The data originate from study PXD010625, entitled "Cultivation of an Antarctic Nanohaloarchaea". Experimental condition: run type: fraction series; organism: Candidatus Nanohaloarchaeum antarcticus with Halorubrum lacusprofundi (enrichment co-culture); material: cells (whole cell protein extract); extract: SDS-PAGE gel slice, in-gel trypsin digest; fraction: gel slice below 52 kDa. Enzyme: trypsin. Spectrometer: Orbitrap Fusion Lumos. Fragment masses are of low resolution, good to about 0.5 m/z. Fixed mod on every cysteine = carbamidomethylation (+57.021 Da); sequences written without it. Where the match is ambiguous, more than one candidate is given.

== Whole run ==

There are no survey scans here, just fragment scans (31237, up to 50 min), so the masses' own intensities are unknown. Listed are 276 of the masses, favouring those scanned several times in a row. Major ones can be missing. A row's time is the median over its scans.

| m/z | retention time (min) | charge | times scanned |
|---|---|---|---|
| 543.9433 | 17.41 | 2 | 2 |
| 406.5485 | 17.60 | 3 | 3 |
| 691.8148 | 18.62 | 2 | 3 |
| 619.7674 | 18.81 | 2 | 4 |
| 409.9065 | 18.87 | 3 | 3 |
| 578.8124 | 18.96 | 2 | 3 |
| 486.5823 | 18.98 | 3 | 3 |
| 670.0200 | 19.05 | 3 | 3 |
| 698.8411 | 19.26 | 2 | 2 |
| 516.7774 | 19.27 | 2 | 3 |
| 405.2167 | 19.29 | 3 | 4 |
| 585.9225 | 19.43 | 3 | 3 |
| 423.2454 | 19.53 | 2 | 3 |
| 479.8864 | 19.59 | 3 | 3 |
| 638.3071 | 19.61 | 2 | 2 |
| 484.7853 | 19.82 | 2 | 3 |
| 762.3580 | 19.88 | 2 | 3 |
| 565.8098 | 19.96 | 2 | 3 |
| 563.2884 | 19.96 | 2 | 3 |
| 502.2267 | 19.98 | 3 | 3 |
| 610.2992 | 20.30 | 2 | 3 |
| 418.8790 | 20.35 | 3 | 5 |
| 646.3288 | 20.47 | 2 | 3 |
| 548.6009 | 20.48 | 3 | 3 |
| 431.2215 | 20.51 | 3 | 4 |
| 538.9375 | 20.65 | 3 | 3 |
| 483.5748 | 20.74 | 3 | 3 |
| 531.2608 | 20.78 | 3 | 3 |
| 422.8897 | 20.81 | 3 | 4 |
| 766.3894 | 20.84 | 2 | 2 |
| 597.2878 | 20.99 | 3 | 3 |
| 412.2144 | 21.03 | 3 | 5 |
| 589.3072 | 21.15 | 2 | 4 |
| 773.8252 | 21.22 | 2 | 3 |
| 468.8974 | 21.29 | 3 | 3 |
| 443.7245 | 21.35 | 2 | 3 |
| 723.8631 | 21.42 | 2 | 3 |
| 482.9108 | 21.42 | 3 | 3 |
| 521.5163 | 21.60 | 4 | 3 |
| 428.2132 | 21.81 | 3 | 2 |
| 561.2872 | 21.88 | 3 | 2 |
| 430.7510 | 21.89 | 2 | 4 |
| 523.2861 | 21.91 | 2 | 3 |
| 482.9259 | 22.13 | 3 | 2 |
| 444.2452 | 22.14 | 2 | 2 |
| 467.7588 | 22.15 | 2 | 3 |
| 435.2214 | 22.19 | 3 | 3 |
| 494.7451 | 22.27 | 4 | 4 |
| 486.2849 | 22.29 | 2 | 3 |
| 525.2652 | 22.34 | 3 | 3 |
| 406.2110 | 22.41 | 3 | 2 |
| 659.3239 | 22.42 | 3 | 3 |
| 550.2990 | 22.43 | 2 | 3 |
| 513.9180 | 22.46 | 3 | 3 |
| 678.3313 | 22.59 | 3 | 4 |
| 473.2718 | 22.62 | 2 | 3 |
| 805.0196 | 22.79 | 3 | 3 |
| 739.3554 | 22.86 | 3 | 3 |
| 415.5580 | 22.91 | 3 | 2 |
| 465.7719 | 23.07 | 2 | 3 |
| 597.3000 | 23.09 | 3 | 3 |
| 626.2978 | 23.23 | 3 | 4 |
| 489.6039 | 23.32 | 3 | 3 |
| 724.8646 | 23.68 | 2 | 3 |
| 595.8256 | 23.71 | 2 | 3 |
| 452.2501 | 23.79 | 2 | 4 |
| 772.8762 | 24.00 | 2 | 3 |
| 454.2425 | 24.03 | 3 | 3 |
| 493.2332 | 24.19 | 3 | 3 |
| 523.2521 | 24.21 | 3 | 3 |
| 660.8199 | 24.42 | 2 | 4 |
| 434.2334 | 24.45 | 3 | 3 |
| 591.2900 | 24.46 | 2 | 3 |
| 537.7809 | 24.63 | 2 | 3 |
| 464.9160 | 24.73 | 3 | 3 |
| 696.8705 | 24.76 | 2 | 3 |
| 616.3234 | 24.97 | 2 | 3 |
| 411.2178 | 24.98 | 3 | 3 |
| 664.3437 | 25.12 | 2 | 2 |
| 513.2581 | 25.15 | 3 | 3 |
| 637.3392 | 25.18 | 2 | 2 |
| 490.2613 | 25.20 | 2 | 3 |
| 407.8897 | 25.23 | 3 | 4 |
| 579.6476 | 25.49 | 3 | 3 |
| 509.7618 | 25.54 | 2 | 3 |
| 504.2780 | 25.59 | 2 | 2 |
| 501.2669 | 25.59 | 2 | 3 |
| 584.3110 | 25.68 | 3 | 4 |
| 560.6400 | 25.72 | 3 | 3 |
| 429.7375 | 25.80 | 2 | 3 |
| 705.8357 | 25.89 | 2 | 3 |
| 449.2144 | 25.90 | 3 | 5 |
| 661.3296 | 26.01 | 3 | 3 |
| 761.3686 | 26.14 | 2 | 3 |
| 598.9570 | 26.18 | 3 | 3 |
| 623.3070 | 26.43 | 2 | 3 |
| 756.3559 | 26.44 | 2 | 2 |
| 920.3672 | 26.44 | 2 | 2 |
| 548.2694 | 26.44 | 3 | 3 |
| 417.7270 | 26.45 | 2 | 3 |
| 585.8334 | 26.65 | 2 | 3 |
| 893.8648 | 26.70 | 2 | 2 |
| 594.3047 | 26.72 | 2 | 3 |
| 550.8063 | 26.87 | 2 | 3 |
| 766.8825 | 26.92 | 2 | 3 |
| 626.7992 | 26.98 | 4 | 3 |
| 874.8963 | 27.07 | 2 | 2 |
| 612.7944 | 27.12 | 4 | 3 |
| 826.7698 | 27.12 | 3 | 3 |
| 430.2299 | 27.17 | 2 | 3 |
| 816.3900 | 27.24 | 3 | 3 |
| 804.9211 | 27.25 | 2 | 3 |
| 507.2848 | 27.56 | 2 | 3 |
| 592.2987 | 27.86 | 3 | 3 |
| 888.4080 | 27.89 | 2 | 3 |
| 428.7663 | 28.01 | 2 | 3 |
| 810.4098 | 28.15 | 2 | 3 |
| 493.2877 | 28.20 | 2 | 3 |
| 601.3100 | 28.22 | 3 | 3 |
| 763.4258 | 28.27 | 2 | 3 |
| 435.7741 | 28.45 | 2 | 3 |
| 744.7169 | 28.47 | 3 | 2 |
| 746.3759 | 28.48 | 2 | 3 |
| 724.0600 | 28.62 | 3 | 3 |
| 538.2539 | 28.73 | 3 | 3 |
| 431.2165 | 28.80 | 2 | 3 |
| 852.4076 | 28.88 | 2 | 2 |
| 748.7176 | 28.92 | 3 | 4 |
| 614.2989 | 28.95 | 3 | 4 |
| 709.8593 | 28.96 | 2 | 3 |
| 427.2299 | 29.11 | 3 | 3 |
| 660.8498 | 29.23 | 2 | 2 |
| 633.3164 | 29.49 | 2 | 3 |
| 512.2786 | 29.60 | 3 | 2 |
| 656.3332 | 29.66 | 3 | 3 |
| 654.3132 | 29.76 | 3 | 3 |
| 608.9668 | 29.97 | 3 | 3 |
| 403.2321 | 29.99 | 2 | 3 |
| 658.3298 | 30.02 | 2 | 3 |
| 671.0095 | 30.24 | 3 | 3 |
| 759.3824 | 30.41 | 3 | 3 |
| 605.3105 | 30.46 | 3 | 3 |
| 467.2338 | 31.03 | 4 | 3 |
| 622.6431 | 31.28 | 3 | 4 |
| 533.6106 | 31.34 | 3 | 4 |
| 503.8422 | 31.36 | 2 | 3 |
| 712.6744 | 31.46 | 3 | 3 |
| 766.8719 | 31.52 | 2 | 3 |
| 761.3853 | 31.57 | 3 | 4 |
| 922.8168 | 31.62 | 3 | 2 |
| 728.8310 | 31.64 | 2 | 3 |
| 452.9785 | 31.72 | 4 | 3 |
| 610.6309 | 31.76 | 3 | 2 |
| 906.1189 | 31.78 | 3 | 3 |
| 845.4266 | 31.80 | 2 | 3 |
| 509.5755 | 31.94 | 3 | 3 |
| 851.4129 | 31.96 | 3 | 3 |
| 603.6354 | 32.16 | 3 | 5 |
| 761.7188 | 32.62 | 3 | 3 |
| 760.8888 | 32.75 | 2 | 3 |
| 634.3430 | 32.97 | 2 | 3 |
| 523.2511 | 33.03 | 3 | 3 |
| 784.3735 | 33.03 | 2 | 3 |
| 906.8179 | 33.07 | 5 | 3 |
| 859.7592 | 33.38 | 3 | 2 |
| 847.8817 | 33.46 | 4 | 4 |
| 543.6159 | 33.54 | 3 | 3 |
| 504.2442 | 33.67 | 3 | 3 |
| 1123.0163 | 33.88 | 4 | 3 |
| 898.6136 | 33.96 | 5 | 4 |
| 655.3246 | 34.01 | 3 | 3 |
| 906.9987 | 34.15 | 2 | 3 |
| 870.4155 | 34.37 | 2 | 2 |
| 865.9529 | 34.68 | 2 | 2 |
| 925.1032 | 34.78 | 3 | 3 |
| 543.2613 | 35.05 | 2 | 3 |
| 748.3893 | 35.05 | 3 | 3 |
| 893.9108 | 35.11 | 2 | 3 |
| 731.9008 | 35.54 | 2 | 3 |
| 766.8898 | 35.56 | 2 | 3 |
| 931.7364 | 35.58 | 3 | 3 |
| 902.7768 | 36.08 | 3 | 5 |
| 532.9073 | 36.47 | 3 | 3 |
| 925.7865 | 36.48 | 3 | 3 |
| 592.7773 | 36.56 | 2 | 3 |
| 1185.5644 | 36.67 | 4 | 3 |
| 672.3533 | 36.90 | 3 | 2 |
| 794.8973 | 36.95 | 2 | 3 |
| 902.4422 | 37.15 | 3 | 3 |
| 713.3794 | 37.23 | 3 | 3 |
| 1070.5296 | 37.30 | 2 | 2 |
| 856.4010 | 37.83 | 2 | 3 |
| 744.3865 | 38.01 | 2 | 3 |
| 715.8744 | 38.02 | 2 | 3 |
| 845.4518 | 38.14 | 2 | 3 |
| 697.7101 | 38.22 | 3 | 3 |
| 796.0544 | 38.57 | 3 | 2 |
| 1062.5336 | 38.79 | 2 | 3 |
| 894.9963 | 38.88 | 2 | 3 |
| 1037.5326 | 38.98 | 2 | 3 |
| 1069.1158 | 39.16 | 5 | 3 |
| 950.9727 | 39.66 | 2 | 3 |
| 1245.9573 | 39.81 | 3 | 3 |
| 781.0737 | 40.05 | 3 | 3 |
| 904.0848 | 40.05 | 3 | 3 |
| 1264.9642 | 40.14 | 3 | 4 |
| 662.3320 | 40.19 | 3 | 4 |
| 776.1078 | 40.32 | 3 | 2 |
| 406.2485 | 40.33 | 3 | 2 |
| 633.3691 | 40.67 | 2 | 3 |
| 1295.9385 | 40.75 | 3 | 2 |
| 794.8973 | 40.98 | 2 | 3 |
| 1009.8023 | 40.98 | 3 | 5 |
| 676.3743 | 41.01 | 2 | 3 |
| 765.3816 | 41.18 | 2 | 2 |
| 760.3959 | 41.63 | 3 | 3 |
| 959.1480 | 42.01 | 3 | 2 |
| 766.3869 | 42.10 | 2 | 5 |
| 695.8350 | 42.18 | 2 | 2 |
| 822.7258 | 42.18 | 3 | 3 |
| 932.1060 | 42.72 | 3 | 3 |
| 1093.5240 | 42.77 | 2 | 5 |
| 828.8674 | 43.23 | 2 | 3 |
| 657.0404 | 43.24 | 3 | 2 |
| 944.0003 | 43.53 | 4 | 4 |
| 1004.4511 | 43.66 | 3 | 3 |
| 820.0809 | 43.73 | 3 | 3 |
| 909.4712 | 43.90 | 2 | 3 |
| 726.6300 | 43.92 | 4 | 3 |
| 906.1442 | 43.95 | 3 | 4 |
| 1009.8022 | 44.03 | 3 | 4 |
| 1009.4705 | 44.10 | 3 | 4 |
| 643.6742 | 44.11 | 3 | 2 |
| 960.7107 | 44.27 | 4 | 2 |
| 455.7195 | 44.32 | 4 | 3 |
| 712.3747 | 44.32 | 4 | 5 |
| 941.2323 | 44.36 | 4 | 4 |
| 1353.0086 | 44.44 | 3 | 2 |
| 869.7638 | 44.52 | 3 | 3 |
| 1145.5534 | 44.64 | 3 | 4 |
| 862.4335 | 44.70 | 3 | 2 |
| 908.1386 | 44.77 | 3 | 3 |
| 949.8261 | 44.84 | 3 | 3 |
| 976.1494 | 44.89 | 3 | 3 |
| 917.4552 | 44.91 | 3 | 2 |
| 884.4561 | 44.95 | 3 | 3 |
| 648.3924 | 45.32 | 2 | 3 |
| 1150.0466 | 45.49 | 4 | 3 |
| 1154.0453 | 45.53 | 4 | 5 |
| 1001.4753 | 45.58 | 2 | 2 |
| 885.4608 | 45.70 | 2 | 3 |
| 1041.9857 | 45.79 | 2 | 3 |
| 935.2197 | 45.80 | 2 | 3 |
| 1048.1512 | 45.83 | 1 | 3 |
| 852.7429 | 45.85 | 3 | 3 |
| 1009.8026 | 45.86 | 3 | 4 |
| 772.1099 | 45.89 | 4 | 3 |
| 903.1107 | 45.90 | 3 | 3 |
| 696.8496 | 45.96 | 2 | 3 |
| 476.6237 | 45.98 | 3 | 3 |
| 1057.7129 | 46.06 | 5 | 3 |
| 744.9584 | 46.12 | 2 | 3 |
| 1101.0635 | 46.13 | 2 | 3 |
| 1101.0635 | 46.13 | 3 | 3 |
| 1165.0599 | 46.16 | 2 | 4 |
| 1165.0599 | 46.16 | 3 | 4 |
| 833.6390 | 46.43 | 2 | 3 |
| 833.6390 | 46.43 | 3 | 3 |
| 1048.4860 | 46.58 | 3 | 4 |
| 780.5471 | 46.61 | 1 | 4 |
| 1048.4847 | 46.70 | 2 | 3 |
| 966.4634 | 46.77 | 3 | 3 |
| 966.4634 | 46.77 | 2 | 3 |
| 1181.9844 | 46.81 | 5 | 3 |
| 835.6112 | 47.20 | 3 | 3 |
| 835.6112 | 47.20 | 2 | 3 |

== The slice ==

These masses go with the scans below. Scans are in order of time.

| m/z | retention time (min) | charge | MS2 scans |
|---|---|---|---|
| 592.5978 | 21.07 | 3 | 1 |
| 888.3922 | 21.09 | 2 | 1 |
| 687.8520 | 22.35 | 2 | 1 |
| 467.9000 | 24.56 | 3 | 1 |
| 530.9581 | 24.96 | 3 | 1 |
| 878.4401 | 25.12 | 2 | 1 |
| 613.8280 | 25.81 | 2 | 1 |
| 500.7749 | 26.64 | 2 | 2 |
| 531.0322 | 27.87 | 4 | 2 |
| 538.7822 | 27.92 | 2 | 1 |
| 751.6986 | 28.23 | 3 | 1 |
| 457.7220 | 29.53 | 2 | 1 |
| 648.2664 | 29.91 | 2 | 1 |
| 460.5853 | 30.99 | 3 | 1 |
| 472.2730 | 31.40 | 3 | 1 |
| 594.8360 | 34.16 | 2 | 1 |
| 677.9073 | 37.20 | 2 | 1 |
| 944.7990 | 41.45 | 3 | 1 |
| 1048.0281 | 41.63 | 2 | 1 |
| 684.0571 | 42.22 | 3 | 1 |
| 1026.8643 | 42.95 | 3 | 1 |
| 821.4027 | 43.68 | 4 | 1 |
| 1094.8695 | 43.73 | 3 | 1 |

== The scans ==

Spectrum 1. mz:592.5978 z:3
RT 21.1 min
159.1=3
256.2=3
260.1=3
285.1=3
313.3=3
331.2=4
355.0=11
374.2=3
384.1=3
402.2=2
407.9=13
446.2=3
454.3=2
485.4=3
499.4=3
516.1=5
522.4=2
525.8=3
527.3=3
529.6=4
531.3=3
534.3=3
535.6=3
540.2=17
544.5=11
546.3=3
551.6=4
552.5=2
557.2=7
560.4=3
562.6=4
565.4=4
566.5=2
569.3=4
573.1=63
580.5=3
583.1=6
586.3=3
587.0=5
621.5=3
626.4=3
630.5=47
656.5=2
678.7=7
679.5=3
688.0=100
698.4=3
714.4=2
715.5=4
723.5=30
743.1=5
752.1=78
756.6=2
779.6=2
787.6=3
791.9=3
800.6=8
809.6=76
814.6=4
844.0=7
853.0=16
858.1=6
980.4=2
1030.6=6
Fragment annotation:
b2: 159.1
b4: 331.2
b5-H2O: 384.1
b5: 402.2
y7++: 407.9
y4: 485.4
y16+++: 540.2
y10++: 544.5
y11++: 573.1
y12++: 630.5
y13++: 688.0
y14++: 723.5
y15++: 752.1
y16-H2O++: 800.6
y16++: 809.6
y7: 814.6
y17++: 853.0
y9: 1030.6
Matches:
* ASDGADDGGTDVTERPGR - almost certain

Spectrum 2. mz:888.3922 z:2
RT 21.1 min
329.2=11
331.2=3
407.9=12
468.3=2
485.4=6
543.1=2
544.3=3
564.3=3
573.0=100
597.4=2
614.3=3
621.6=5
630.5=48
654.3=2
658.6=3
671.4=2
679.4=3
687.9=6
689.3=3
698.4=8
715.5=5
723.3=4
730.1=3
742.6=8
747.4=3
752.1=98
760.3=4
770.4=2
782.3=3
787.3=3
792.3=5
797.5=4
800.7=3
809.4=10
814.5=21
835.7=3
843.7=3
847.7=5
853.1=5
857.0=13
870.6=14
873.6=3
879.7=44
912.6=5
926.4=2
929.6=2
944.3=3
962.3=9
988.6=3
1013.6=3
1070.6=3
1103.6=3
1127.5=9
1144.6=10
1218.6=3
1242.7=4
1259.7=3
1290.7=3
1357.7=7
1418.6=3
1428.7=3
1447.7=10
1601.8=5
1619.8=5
Same neutral mass as scan 1, at another charge and at about the same time. Recurring here: scan 1's y7, y10++, y11++, y12++, y13++, y15++, y16++ and y17++.
Fragment annotation:
y3: 329.2
b4: 331.2
y4-NH3: 468.3
y4: 485.4
y10++: 544.3
y11++: 573.0
y5-NH3: 597.4
y12++: 630.5
b8-H2O: 671.4
y13++: 687.9
b8: 689.3
y6-NH3: 698.4
y6: 715.5
y15++: 752.1
y7-NH3: 797.5
y16++: 809.4
y7: 814.5
y17++: 853.1
precursor-H2O++: 879.7
y8-NH3: 912.6
y8: 929.6
b11: 962.3
y9-NH3: 1013.6
y10-NH3: 1070.6
y11-NH3: 1127.5
y11: 1144.6
y12-NH3: 1242.7
y12: 1259.7
y13-NH3: 1357.7
y14-NH3: 1428.7
b15: 1447.7
b17: 1601.8
Matches:
* ASDGADDGGTDVTERPGR - almost certain

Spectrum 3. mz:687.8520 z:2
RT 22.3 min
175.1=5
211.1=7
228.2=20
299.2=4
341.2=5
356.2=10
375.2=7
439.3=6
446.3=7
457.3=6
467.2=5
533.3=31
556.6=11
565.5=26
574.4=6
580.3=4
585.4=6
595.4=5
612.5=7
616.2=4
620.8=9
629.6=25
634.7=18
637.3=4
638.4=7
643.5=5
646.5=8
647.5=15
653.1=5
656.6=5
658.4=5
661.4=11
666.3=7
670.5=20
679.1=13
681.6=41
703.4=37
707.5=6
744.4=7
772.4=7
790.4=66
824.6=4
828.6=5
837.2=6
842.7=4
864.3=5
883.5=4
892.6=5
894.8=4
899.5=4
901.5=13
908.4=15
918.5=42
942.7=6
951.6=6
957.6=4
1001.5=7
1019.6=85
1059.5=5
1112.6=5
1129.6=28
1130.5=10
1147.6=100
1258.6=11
Fragment annotation:
y1: 175.1
b2-NH3: 211.1
b2: 228.2
b3: 356.2
y3: 375.2
b4-H2O: 439.3
y4: 446.3
b4: 457.3
y5: 533.3
y11-H2O++: 565.5
y11++: 574.4
b5: 585.4
y12++: 638.4
y6: 646.5
precursor-H2O++: 679.1
y7: 703.4
y8-H2O: 772.4
y8: 790.4
b8-H2O: 824.6
a9 or y9-NH3: 901.5
y9: 918.5
y10-H2O: 1001.5
y10: 1019.6
y11-H2O: 1129.6
y11: 1147.6
y12-NH3: 1258.6
Matches:
* VQQTQSGISAAER - almost certain

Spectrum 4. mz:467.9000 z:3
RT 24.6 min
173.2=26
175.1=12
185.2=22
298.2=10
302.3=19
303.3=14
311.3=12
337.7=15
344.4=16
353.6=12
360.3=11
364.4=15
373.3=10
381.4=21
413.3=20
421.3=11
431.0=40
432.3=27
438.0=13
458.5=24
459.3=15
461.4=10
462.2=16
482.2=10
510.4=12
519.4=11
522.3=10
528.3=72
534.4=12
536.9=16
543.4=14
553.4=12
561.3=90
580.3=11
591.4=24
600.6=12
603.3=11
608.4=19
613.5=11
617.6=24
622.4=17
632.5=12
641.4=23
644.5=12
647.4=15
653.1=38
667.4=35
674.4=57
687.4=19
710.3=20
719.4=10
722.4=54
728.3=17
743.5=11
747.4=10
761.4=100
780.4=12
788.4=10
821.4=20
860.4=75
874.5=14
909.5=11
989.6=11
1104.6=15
Fragment annotation:
y1: 175.1
b3: 298.2
y6++: 381.4
b4: 413.3
b8++: 421.3
y3: 432.3
y7++: 438.0
precursor-H2O+++: 462.2
b5: 528.3
y4-H2O: 543.4
y4: 561.3
y10++: 617.6
b6: 641.4
y11++: 653.1
y5: 674.4
b7-H2O: 710.3
b7: 728.3
y6: 761.4
y7: 874.5
y8: 989.6
y9: 1104.6
Matches:
* PAEDDISIEEKR - almost certain

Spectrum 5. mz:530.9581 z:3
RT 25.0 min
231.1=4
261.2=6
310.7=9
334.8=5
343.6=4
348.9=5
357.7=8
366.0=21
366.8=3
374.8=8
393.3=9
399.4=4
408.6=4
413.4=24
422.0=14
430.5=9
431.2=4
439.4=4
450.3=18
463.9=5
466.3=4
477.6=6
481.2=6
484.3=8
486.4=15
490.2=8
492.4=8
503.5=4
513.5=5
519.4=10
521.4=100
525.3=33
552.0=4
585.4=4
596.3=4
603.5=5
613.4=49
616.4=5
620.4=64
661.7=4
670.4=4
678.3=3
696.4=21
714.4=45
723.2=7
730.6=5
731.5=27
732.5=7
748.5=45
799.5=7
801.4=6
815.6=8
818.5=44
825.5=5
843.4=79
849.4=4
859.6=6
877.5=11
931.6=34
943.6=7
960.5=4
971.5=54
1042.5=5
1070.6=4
Fragment annotation:
y4++: 261.2
y5++: 310.7
y6++: 374.8
b7-H2O++: 413.4
b7++: 422.0
y7++: 439.4
y3: 450.3
b4-H2O: 466.3
b4: 484.3
b8++: 486.4
y4: 521.4
precursor-H2O+++: 525.3
b5-NH3: 596.3
b5: 613.4
y5: 620.4
b6-H2O: 696.4
b6: 714.4
y6-NH3: 731.5
y6-NH3 13C: 732.5
y6: 748.5
b7: 843.4
y7: 877.5
y8-H2O: 960.5
b8: 971.5
b9: 1070.6
Matches:
* LRDVETEQVAFRK - almost certain

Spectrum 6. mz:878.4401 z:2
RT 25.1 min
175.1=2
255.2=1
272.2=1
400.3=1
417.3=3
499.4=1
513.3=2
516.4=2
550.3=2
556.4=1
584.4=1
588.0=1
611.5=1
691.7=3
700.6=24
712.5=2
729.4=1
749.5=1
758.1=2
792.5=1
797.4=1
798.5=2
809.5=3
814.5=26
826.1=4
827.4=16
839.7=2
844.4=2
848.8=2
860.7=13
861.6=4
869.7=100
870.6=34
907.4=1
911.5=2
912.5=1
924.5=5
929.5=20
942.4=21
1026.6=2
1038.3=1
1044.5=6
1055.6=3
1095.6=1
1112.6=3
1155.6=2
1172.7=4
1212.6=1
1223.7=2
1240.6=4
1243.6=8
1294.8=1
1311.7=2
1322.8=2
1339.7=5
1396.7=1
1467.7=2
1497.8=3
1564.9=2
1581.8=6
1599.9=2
Fragment annotation:
y1: 175.1
y4: 417.3
b4: 513.3
y13++: 700.6
b7-H2O: 809.5
y8: 814.5
b7: 827.4
precursor-H2O++: 869.7
y9-H2O: 911.5
b8-H2O: 924.5
y9: 929.5
b8: 942.4
y10: 1044.5
b9: 1055.6
b10: 1112.6
y11-NH3: 1155.6
y11: 1172.7
b11: 1240.6
y12: 1243.6
a12: 1311.7
b12: 1339.7
b13: 1396.7
b14: 1467.7
y14-NH3: 1497.8
b15-NH3: 1564.9
b15: 1581.8
Matches:
* QLDRAQDDLGQVGANR - almost certain

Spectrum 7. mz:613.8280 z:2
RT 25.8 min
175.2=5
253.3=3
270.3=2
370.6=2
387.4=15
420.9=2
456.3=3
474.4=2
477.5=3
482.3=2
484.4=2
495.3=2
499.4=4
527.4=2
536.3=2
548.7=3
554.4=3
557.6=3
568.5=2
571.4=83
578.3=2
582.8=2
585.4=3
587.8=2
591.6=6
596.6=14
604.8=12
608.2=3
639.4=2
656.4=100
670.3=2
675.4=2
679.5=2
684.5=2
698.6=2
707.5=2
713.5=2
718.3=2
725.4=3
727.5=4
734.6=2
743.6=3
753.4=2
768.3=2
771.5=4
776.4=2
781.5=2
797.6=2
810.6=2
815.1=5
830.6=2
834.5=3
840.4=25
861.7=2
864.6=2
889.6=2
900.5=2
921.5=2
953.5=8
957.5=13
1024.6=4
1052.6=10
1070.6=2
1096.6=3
Fragment annotation:
y1: 175.2
b3: 387.4
a4: 456.3
b5-NH3: 554.4
b5: 571.4
precursor-H2O++: 604.8
y5-NH3: 639.4
y5: 656.4
y6-H2O: 725.4
y6: 743.6
y7: 840.4
a9: 1024.6
b9: 1052.6
Matches:
* RETPSPRPMR - less likely

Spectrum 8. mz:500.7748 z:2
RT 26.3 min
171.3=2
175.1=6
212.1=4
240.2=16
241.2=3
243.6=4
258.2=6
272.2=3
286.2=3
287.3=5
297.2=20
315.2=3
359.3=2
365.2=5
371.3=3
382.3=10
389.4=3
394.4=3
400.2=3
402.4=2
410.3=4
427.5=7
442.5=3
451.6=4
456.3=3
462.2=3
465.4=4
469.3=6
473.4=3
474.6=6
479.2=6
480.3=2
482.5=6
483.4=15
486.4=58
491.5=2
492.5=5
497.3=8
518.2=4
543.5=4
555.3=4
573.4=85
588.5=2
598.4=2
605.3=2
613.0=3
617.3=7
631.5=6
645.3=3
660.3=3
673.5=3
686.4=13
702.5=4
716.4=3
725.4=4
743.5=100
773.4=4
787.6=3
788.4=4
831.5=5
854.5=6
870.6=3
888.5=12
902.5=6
Fragment annotation:
y1: 175.1
b2-H2O: 240.2
b2: 258.2
b3-H2O: 297.2
b3: 315.2
y3-H2O: 371.3
y3: 389.4
b4-H2O: 410.3
y4-NH3: 469.3
y4: 486.4
b5-H2O: 497.3
y5-H2O: 555.3
y5: 573.4
y6: 686.4
y7-H2O: 725.4
y7: 743.5
y8-NH3: 854.5
Matches:
* EQGLSPTLR - almost certain

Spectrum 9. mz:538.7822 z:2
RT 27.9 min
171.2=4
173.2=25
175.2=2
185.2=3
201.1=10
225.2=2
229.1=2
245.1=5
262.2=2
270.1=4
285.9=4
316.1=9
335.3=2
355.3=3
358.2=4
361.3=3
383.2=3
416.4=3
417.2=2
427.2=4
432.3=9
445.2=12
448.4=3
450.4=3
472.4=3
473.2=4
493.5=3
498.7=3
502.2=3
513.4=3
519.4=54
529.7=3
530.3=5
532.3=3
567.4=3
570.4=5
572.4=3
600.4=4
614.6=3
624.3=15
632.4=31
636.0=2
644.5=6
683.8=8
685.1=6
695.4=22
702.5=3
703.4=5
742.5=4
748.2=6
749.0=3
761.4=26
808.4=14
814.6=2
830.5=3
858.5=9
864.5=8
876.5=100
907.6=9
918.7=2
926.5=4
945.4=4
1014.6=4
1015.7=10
Fragment annotation:
a2: 173.2
y1: 175.2
b2: 201.1
y2: 262.2
b3: 316.1
y3: 361.3
b4-H2O: 427.2
y4: 432.3
b4: 445.2
y5: 519.4
y6: 632.4
y7: 761.4
y8-H2O: 858.5
y8: 876.5
Matches:
* SLDEISAVSR - almost certain

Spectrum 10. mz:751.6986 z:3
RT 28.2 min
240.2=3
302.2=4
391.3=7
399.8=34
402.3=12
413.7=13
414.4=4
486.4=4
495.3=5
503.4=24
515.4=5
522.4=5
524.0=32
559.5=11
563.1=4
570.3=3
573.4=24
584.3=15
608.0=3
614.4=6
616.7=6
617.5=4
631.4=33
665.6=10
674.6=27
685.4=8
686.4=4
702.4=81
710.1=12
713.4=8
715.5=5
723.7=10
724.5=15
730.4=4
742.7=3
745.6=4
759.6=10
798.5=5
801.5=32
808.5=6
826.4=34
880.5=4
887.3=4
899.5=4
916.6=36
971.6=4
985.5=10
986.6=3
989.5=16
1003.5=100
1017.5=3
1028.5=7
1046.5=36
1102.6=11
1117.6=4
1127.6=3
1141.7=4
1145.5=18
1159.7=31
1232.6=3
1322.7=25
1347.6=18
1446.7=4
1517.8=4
Fragment annotation: none made
Matches: not identified

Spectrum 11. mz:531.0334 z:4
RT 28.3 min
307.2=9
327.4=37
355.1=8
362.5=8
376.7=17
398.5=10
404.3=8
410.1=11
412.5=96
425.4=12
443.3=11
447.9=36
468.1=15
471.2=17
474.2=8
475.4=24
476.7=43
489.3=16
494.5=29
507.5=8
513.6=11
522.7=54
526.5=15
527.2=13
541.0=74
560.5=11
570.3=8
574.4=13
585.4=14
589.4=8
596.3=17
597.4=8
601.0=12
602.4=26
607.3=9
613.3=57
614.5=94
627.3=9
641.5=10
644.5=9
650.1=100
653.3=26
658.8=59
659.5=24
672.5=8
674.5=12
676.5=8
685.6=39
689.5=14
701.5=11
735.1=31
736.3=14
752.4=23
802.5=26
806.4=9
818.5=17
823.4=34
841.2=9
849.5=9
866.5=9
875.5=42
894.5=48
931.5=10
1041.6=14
Fragment annotation:
y5++: 307.2
b5++: 327.4
b6++: 376.7
b7++ or y7++: 412.5
b8++: 447.9
y8++: 476.7
y9++: 541.0
b10++: 585.4
y5-NH3: 596.3
y5-NH3 13C: 597.4
y5: 613.3
y10++: 614.5
y11++ or b11++: 650.1
b5: 653.3
y17+++: 658.8
y12++: 685.6
b12-H2O++: 689.5
y13++: 735.1
b6: 752.4
y7-NH3 or b7-NH3: 806.4
b7 or y7: 823.4
y15++: 841.2
a8: 866.5
b8: 894.5
b9: 1041.6
Matches:
* FHRPDVAAFQEPLPGQRR - almost certain

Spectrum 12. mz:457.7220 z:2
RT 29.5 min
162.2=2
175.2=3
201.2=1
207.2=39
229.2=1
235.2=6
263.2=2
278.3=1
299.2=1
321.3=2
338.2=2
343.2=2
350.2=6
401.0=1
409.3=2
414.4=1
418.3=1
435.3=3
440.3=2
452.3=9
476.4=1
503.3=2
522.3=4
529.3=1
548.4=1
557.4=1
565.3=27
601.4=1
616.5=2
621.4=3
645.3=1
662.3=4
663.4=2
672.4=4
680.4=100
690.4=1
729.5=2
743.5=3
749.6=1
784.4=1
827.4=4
Fragment annotation:
y1: 175.2
a2: 207.2
b2: 235.2
y2: 338.2
b3: 350.2
y3: 452.3
y4: 565.3
y5-H2O: 662.3
y5: 680.4
y6: 827.4
Matches:
* SFDLNYR - almost certain

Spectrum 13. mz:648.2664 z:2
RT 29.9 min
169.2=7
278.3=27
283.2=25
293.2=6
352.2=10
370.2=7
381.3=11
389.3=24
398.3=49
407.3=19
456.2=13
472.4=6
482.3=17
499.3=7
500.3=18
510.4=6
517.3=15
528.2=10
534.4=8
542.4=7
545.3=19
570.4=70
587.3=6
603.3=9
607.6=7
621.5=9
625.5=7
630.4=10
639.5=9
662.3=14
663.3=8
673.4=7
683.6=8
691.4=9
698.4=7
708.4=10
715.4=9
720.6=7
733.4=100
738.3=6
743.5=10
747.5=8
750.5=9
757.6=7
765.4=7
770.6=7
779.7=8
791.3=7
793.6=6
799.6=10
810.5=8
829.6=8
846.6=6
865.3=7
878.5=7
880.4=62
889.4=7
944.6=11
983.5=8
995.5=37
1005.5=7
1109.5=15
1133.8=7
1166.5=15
Fragment annotation:
b2-H2O: 169.2
y2: 278.3
b3-H2O: 283.2
y3-H2O: 389.3
b4-H2O: 398.3
y3: 407.3
b5-H2O: 545.3
y4: 570.4
precursor-H2O++: 639.5
a6: 698.4
b6-H2O: 708.4
y5-H2O: 715.4
y5: 733.4
y6: 880.4
b7: 889.4
y7: 995.5
y8: 1109.5
y9: 1166.5
Matches:
* EGNDFYYEMK - almost certain

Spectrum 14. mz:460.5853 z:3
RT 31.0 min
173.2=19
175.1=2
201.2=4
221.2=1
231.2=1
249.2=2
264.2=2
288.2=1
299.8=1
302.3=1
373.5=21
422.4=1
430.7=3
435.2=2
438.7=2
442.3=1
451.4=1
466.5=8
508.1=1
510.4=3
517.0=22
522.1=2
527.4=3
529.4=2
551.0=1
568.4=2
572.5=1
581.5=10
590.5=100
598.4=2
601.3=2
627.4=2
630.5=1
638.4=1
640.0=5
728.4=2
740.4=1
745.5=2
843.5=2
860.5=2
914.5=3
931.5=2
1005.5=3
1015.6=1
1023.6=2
Fragment annotation:
a2: 173.2
b2: 201.2
y6++: 373.5
y7++: 430.7
y8++: 466.5
y4-NH3: 510.4
y9++: 517.0
y4: 527.4
y10-H2O++: 581.5
y10++: 590.5
y11++: 640.0
y6-NH3: 728.4
y6: 745.5
y7-NH3: 843.5
y7: 860.5
y8-NH3: 914.5
y8: 931.5
Matches:
* TVFTADFAPVRR - almost certain

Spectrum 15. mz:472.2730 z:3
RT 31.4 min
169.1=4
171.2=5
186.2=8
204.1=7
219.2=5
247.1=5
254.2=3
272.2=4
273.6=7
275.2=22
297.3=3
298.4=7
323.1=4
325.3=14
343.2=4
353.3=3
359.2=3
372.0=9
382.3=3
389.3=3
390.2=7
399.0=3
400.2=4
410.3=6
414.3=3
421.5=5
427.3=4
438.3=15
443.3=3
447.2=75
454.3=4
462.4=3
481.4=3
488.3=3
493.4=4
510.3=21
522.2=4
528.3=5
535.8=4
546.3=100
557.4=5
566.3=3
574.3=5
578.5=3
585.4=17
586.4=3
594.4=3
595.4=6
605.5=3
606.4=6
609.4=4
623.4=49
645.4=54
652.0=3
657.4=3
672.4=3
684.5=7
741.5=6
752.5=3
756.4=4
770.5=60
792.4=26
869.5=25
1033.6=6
Fragment annotation:
b2-NH3: 169.1
y2: 204.1
y3: 275.2
b4: 382.3
y4: 390.2
y5: 447.2
b6: 510.3
y6-H2O: 528.3
y6: 546.3
b7: 623.4
y7: 645.4
b8-H2O: 752.5
b8: 770.5
y8: 792.4
b9: 869.5
y11: 1033.6
Matches:
* GKPVGALFVVGDAGK - almost certain

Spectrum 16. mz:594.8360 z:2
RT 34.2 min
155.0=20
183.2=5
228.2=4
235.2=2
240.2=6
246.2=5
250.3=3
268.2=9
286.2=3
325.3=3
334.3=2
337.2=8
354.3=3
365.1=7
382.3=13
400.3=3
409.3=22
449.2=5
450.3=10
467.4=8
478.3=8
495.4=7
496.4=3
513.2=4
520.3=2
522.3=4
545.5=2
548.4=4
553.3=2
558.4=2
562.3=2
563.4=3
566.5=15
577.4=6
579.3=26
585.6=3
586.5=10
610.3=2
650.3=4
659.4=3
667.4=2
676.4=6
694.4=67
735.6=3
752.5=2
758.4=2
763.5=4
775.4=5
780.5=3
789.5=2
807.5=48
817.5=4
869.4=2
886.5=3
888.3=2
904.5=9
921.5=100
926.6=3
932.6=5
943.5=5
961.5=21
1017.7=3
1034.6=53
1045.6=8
Fragment annotation:
b2: 155.0
y2-H2O: 228.2
a3: 240.2
y2: 246.2
b3-H2O: 250.3
b3: 268.2
a4: 354.3
b4-NH3: 365.1
b4: 382.3
y3: 409.3
b5-NH3: 478.3
b5: 495.4
b5 13C: 496.4
y4: 522.3
y10++: 566.5
y5: 579.3
b6: 610.3
b7-NH3: 650.3
b7: 667.4
y6-H2O: 676.4
y6: 694.4
a8: 752.5
b8-NH3: 763.5
b8: 780.5
y7-H2O: 789.5
y7: 807.5
y8-NH3: 904.5
y8: 921.5
b9-NH3: 926.6
b9: 943.5
y9-NH3: 1017.7
y9: 1034.6
Matches:
* GPLNIDGIYVK - almost certain

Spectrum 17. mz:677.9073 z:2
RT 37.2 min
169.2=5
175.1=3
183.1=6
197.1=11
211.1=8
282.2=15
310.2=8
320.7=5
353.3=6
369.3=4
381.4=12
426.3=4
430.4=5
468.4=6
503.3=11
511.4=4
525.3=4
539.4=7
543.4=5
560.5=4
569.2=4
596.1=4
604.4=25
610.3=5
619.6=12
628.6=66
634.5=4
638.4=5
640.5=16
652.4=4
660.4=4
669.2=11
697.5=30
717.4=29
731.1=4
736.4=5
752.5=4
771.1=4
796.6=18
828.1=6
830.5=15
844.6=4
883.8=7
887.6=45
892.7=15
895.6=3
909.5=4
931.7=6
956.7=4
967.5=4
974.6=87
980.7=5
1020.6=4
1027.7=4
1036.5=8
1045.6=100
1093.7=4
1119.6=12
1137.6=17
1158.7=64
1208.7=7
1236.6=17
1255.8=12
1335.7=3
Fragment annotation:
a2: 169.2
y1: 175.1
b2: 197.1
a3: 282.2
b3: 310.2
a4: 353.3
b4: 381.4
b5: 468.4
y5: 503.3
b6: 525.3
y6: 604.4
y13-H2O++: 619.6
y13++: 628.6
b7: 638.4
precursor-H2O++: 669.2
y7: 717.4
y8: 830.5
y9: 887.6
b10: 909.5
y10-H2O: 956.7
y10: 974.6
b11: 980.7
y11-H2O: 1027.7
y11: 1045.6
b12: 1093.7
y12: 1158.7
y13: 1255.8
Matches:
* VPLASGLLTGALSR - almost certain

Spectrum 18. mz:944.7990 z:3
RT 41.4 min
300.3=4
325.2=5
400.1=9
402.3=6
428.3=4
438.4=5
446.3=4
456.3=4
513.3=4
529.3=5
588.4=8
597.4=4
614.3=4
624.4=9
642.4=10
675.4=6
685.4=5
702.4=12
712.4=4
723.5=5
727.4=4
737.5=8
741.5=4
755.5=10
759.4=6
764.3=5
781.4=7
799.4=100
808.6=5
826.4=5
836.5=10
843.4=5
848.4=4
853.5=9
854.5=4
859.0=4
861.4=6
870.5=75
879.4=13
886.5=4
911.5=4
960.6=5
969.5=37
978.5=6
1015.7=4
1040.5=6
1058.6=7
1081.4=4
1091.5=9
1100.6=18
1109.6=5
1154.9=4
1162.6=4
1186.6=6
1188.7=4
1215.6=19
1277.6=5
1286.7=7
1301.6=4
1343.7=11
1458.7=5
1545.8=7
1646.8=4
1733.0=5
Fragment annotation:
b4-H2O: 325.2
y8++: 400.1
y4: 402.3
b5-H2O: 438.4
b5: 456.3
y6: 588.4
b7-H2O: 624.4
b7: 642.4
y7-NH3: 685.4
y7: 702.4
a8: 727.4
b8-H2O: 737.5
b8: 755.5
y8-H2O: 781.4
y8: 799.4
b9-H2O: 836.5
y9-NH3: 853.5
y9: 870.5
y19-NH3++ or y19-H2O++: 879.4
b10: 911.5
y10: 969.5
b11-H2O: 1040.5
b11: 1058.6
y11: 1100.6
b13: 1186.6
y12: 1215.6
y13: 1286.7
y14: 1343.7
y15: 1458.7
y16: 1545.8
y17: 1646.8
b19: 1733.0
Matches:
* GATILGELVGFGATSDGADMVAPNGEGAVR - almost certain

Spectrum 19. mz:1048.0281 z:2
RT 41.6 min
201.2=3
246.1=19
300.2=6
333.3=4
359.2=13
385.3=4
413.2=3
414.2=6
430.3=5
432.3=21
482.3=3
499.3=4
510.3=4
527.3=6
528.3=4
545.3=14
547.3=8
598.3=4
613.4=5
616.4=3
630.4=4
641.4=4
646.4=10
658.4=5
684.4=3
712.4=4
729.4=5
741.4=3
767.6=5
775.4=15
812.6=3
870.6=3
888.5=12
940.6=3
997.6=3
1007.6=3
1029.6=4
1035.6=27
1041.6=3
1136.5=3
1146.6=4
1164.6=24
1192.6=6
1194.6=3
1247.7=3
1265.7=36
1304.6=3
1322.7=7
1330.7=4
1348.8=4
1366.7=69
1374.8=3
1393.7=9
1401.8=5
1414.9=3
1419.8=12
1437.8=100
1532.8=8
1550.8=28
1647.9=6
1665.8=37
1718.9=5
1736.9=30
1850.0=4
Fragment annotation:
b2: 246.1
y3: 333.3
b3: 359.2
b4-NH3: 413.2
y4-H2O: 414.2
b4: 430.3
y4: 432.3
b5-H2O: 527.3
b5: 545.3
y5: 547.3
a6: 630.4
b6-NH3: 641.4
y6: 646.4
b6: 658.4
b7-NH3: 712.4
b7: 729.4
y7: 775.4
b8-H2O: 812.6
y8-H2O: 870.6
y8: 888.5
y9: 1035.6
y10-H2O: 1146.6
y10: 1164.6
y11-H2O: 1247.7
y11: 1265.7
y12-H2O: 1348.8
y12: 1366.7
y13-H2O: 1419.8
y13: 1437.8
y14-H2O: 1532.8
y14: 1550.8
y15-H2O: 1647.9
y15: 1665.8
y16-H2O: 1718.9
y16: 1736.9
y17: 1850.0
Matches:
* MNIADIATTEFIEVDVGTR - highly likely

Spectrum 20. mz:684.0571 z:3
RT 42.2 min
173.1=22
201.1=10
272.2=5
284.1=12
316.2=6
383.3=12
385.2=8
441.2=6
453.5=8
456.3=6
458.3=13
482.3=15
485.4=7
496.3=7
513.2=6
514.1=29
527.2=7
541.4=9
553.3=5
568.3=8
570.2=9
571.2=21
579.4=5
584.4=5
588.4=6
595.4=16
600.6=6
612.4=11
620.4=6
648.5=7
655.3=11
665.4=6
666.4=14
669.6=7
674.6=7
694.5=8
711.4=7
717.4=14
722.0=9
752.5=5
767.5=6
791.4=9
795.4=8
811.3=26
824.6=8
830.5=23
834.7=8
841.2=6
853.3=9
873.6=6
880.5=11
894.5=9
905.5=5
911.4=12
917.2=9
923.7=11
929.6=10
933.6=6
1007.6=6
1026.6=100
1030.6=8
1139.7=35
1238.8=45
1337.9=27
Fragment annotation:
a2: 173.1
b2: 201.1
b3: 316.2
y9++: 514.1
b5: 527.2
y5: 588.4
y17+++: 655.3
y12++: 669.6
y6: 717.4
b7-NH3: 795.4
y14++: 811.3
y7: 830.5
b15++: 853.3
b8-NH3: 894.5
b8: 911.4
b16++: 917.2
y8: 929.6
b9-NH3: 1007.6
y9: 1026.6
y10: 1139.7
y11: 1238.8
y12: 1337.9
Matches:
* SLDNPWVVLPVIEELKAK - almost certain

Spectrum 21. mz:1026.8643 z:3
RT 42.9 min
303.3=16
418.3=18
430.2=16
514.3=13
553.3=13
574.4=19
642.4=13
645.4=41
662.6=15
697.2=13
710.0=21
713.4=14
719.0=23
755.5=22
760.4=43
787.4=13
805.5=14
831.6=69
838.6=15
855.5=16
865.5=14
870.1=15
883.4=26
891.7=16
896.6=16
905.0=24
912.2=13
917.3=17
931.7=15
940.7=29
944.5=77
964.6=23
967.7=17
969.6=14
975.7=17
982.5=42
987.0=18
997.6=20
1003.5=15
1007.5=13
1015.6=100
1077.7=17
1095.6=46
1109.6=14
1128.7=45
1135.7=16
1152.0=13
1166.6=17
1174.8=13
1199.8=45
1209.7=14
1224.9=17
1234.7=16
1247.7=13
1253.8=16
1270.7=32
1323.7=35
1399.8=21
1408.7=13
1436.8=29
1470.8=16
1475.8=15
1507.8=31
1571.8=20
Fragment annotation:
y3: 303.3
y4: 418.3
b3: 430.2
y6: 574.4
b5: 642.4
y7: 645.4
b12++: 662.6
b13++: 719.0
b6: 755.5
y8: 760.4
y9: 831.6
b7-H2O: 865.5
b7: 883.4
b17++: 905.0
b18-H2O++: 931.7
b18++: 940.7
y10: 944.5
b8: 982.5
y11-H2O: 997.6
y11: 1015.6
b9: 1095.6
y12: 1128.7
y13: 1199.8
b11: 1209.7
y14: 1270.7
b12: 1323.7
y15: 1399.8
b13: 1436.8
y16: 1470.8
b14: 1507.8
y17: 1571.8
Matches:
* EHYPDLQVIGGNIATAEAAIALADAGVDGVK - almost certain

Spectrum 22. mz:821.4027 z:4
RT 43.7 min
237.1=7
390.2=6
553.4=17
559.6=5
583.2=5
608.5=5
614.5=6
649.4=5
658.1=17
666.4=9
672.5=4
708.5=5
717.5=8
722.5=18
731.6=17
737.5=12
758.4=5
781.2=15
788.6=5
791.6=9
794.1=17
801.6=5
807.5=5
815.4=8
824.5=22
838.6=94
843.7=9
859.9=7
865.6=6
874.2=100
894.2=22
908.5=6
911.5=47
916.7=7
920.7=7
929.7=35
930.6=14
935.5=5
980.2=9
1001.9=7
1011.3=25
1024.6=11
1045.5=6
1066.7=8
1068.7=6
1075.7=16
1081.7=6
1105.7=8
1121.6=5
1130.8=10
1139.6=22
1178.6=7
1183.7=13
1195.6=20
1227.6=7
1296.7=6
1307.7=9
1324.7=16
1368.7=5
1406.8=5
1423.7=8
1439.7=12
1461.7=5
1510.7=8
Fragment annotation:
b2: 237.1
y4: 390.2
y5: 553.4
b11++: 614.5
y6-NH3: 649.4
b12++: 658.1
y6: 666.4
b13++: 731.6
y7: 737.5
b14++: 781.2
b22+++: 791.6
y8-NH3: 807.5
y8: 824.5
b15++: 838.6
b16++: 874.2
y9: 911.5
b18++: 980.2
y10: 1024.6
y12-NH3: 1178.6
y12: 1195.6
b11: 1227.6
b12-H2O: 1296.7
y13-NH3: 1307.7
y13: 1324.7
y14-NH3: 1406.8
y14: 1423.7
b13: 1461.7
Matches:
* VHAAAEDRTFESFVDAIVEGNLSSAIYGDAK - almost certain

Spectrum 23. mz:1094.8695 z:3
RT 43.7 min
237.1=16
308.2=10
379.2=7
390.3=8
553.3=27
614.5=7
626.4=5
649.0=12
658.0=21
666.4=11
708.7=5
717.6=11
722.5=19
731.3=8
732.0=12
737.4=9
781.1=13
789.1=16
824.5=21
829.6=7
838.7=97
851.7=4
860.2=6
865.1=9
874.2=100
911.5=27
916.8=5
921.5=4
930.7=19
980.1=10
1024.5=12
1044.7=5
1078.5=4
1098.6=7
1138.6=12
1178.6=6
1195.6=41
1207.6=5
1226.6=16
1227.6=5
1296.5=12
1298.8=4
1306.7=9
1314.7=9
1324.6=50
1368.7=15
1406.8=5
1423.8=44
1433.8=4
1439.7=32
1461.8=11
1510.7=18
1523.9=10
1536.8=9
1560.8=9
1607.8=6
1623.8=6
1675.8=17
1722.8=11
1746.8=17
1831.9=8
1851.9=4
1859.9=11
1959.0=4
Same neutral mass as scan 22, at another charge and at about the same time. Recurring here: scan 22's y6, y7, y8, y9, y10, y12, y13 and y14.
Fragment annotation:
b2: 237.1
b3: 308.2
b4: 379.2
y4: 390.3
y5: 553.3
b11++: 614.5
b12-H2O++: 649.0
b12++: 658.0
y6: 666.4
b13-H2O++: 722.5
b13++: 731.3
y7: 737.4
b14++: 781.1
y8: 824.5
b15-H2O++: 829.6
b15++: 838.7
b16-H2O++: 865.1
b16++: 874.2
y9: 911.5
b17-H2O++: 921.5
b17++: 930.7
b18++: 980.1
y10: 1024.5
b19++: 1044.7
b10: 1098.6
y11: 1138.6
y12-NH3: 1178.6
y12: 1195.6
b11: 1227.6
y13-H2O: 1306.7
b12: 1314.7
y13: 1324.6
y14-NH3: 1406.8
y14: 1423.8
a13: 1433.8
b13: 1461.8
y29++: 1523.9
y15: 1536.8
b14: 1560.8
y16: 1607.8
b15: 1675.8
y17: 1722.8
b16: 1746.8
a17: 1831.9
b17: 1859.9
b18: 1959.0
Matches:
* VHAAAEDRTFESFVDAIVEGNLSSAIYGDAK - almost certain

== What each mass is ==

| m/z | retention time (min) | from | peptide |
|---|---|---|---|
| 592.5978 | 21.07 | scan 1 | ASDGADDGGTDVTERPGR |
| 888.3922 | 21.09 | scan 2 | ASDGADDGGTDVTERPGR |
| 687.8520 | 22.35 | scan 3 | VQQTQSGISAAER |
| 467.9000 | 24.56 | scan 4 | PAEDDISIEEKR |
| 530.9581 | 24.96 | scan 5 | LRDVETEQVAFRK |
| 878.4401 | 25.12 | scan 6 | QLDRAQDDLGQVGANR |
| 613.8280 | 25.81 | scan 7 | RETPSPRPMR (only a guess) |
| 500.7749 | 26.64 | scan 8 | EQGLSPTLR |
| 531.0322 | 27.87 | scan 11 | FHRPDVAAFQEPLPGQRR |
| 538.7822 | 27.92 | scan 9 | SLDEISAVSR |
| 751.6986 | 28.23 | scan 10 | unknown |
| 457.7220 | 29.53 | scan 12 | SFDLNYR |
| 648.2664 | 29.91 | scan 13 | EGNDFYYEMK |
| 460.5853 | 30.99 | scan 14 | TVFTADFAPVRR |
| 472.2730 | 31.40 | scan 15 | GKPVGALFVVGDAGK |
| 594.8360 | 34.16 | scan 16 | GPLNIDGIYVK |
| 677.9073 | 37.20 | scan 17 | VPLASGLLTGALSR |
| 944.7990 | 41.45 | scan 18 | GATILGELVGFGATSDGADMVAPNGEGAVR |
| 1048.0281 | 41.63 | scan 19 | MNIADIATTEFIEVDVGTR |
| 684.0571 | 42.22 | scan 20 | SLDNPWVVLPVIEELKAK |
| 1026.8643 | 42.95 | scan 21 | EHYPDLQVIGGNIATAEAAIALADAGVDGVK |
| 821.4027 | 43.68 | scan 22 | VHAAAEDRTFESFVDAIVEGNLSSAIYGDAK |
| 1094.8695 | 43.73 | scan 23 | VHAAAEDRTFESFVDAIVEGNLSSAIYGDAK |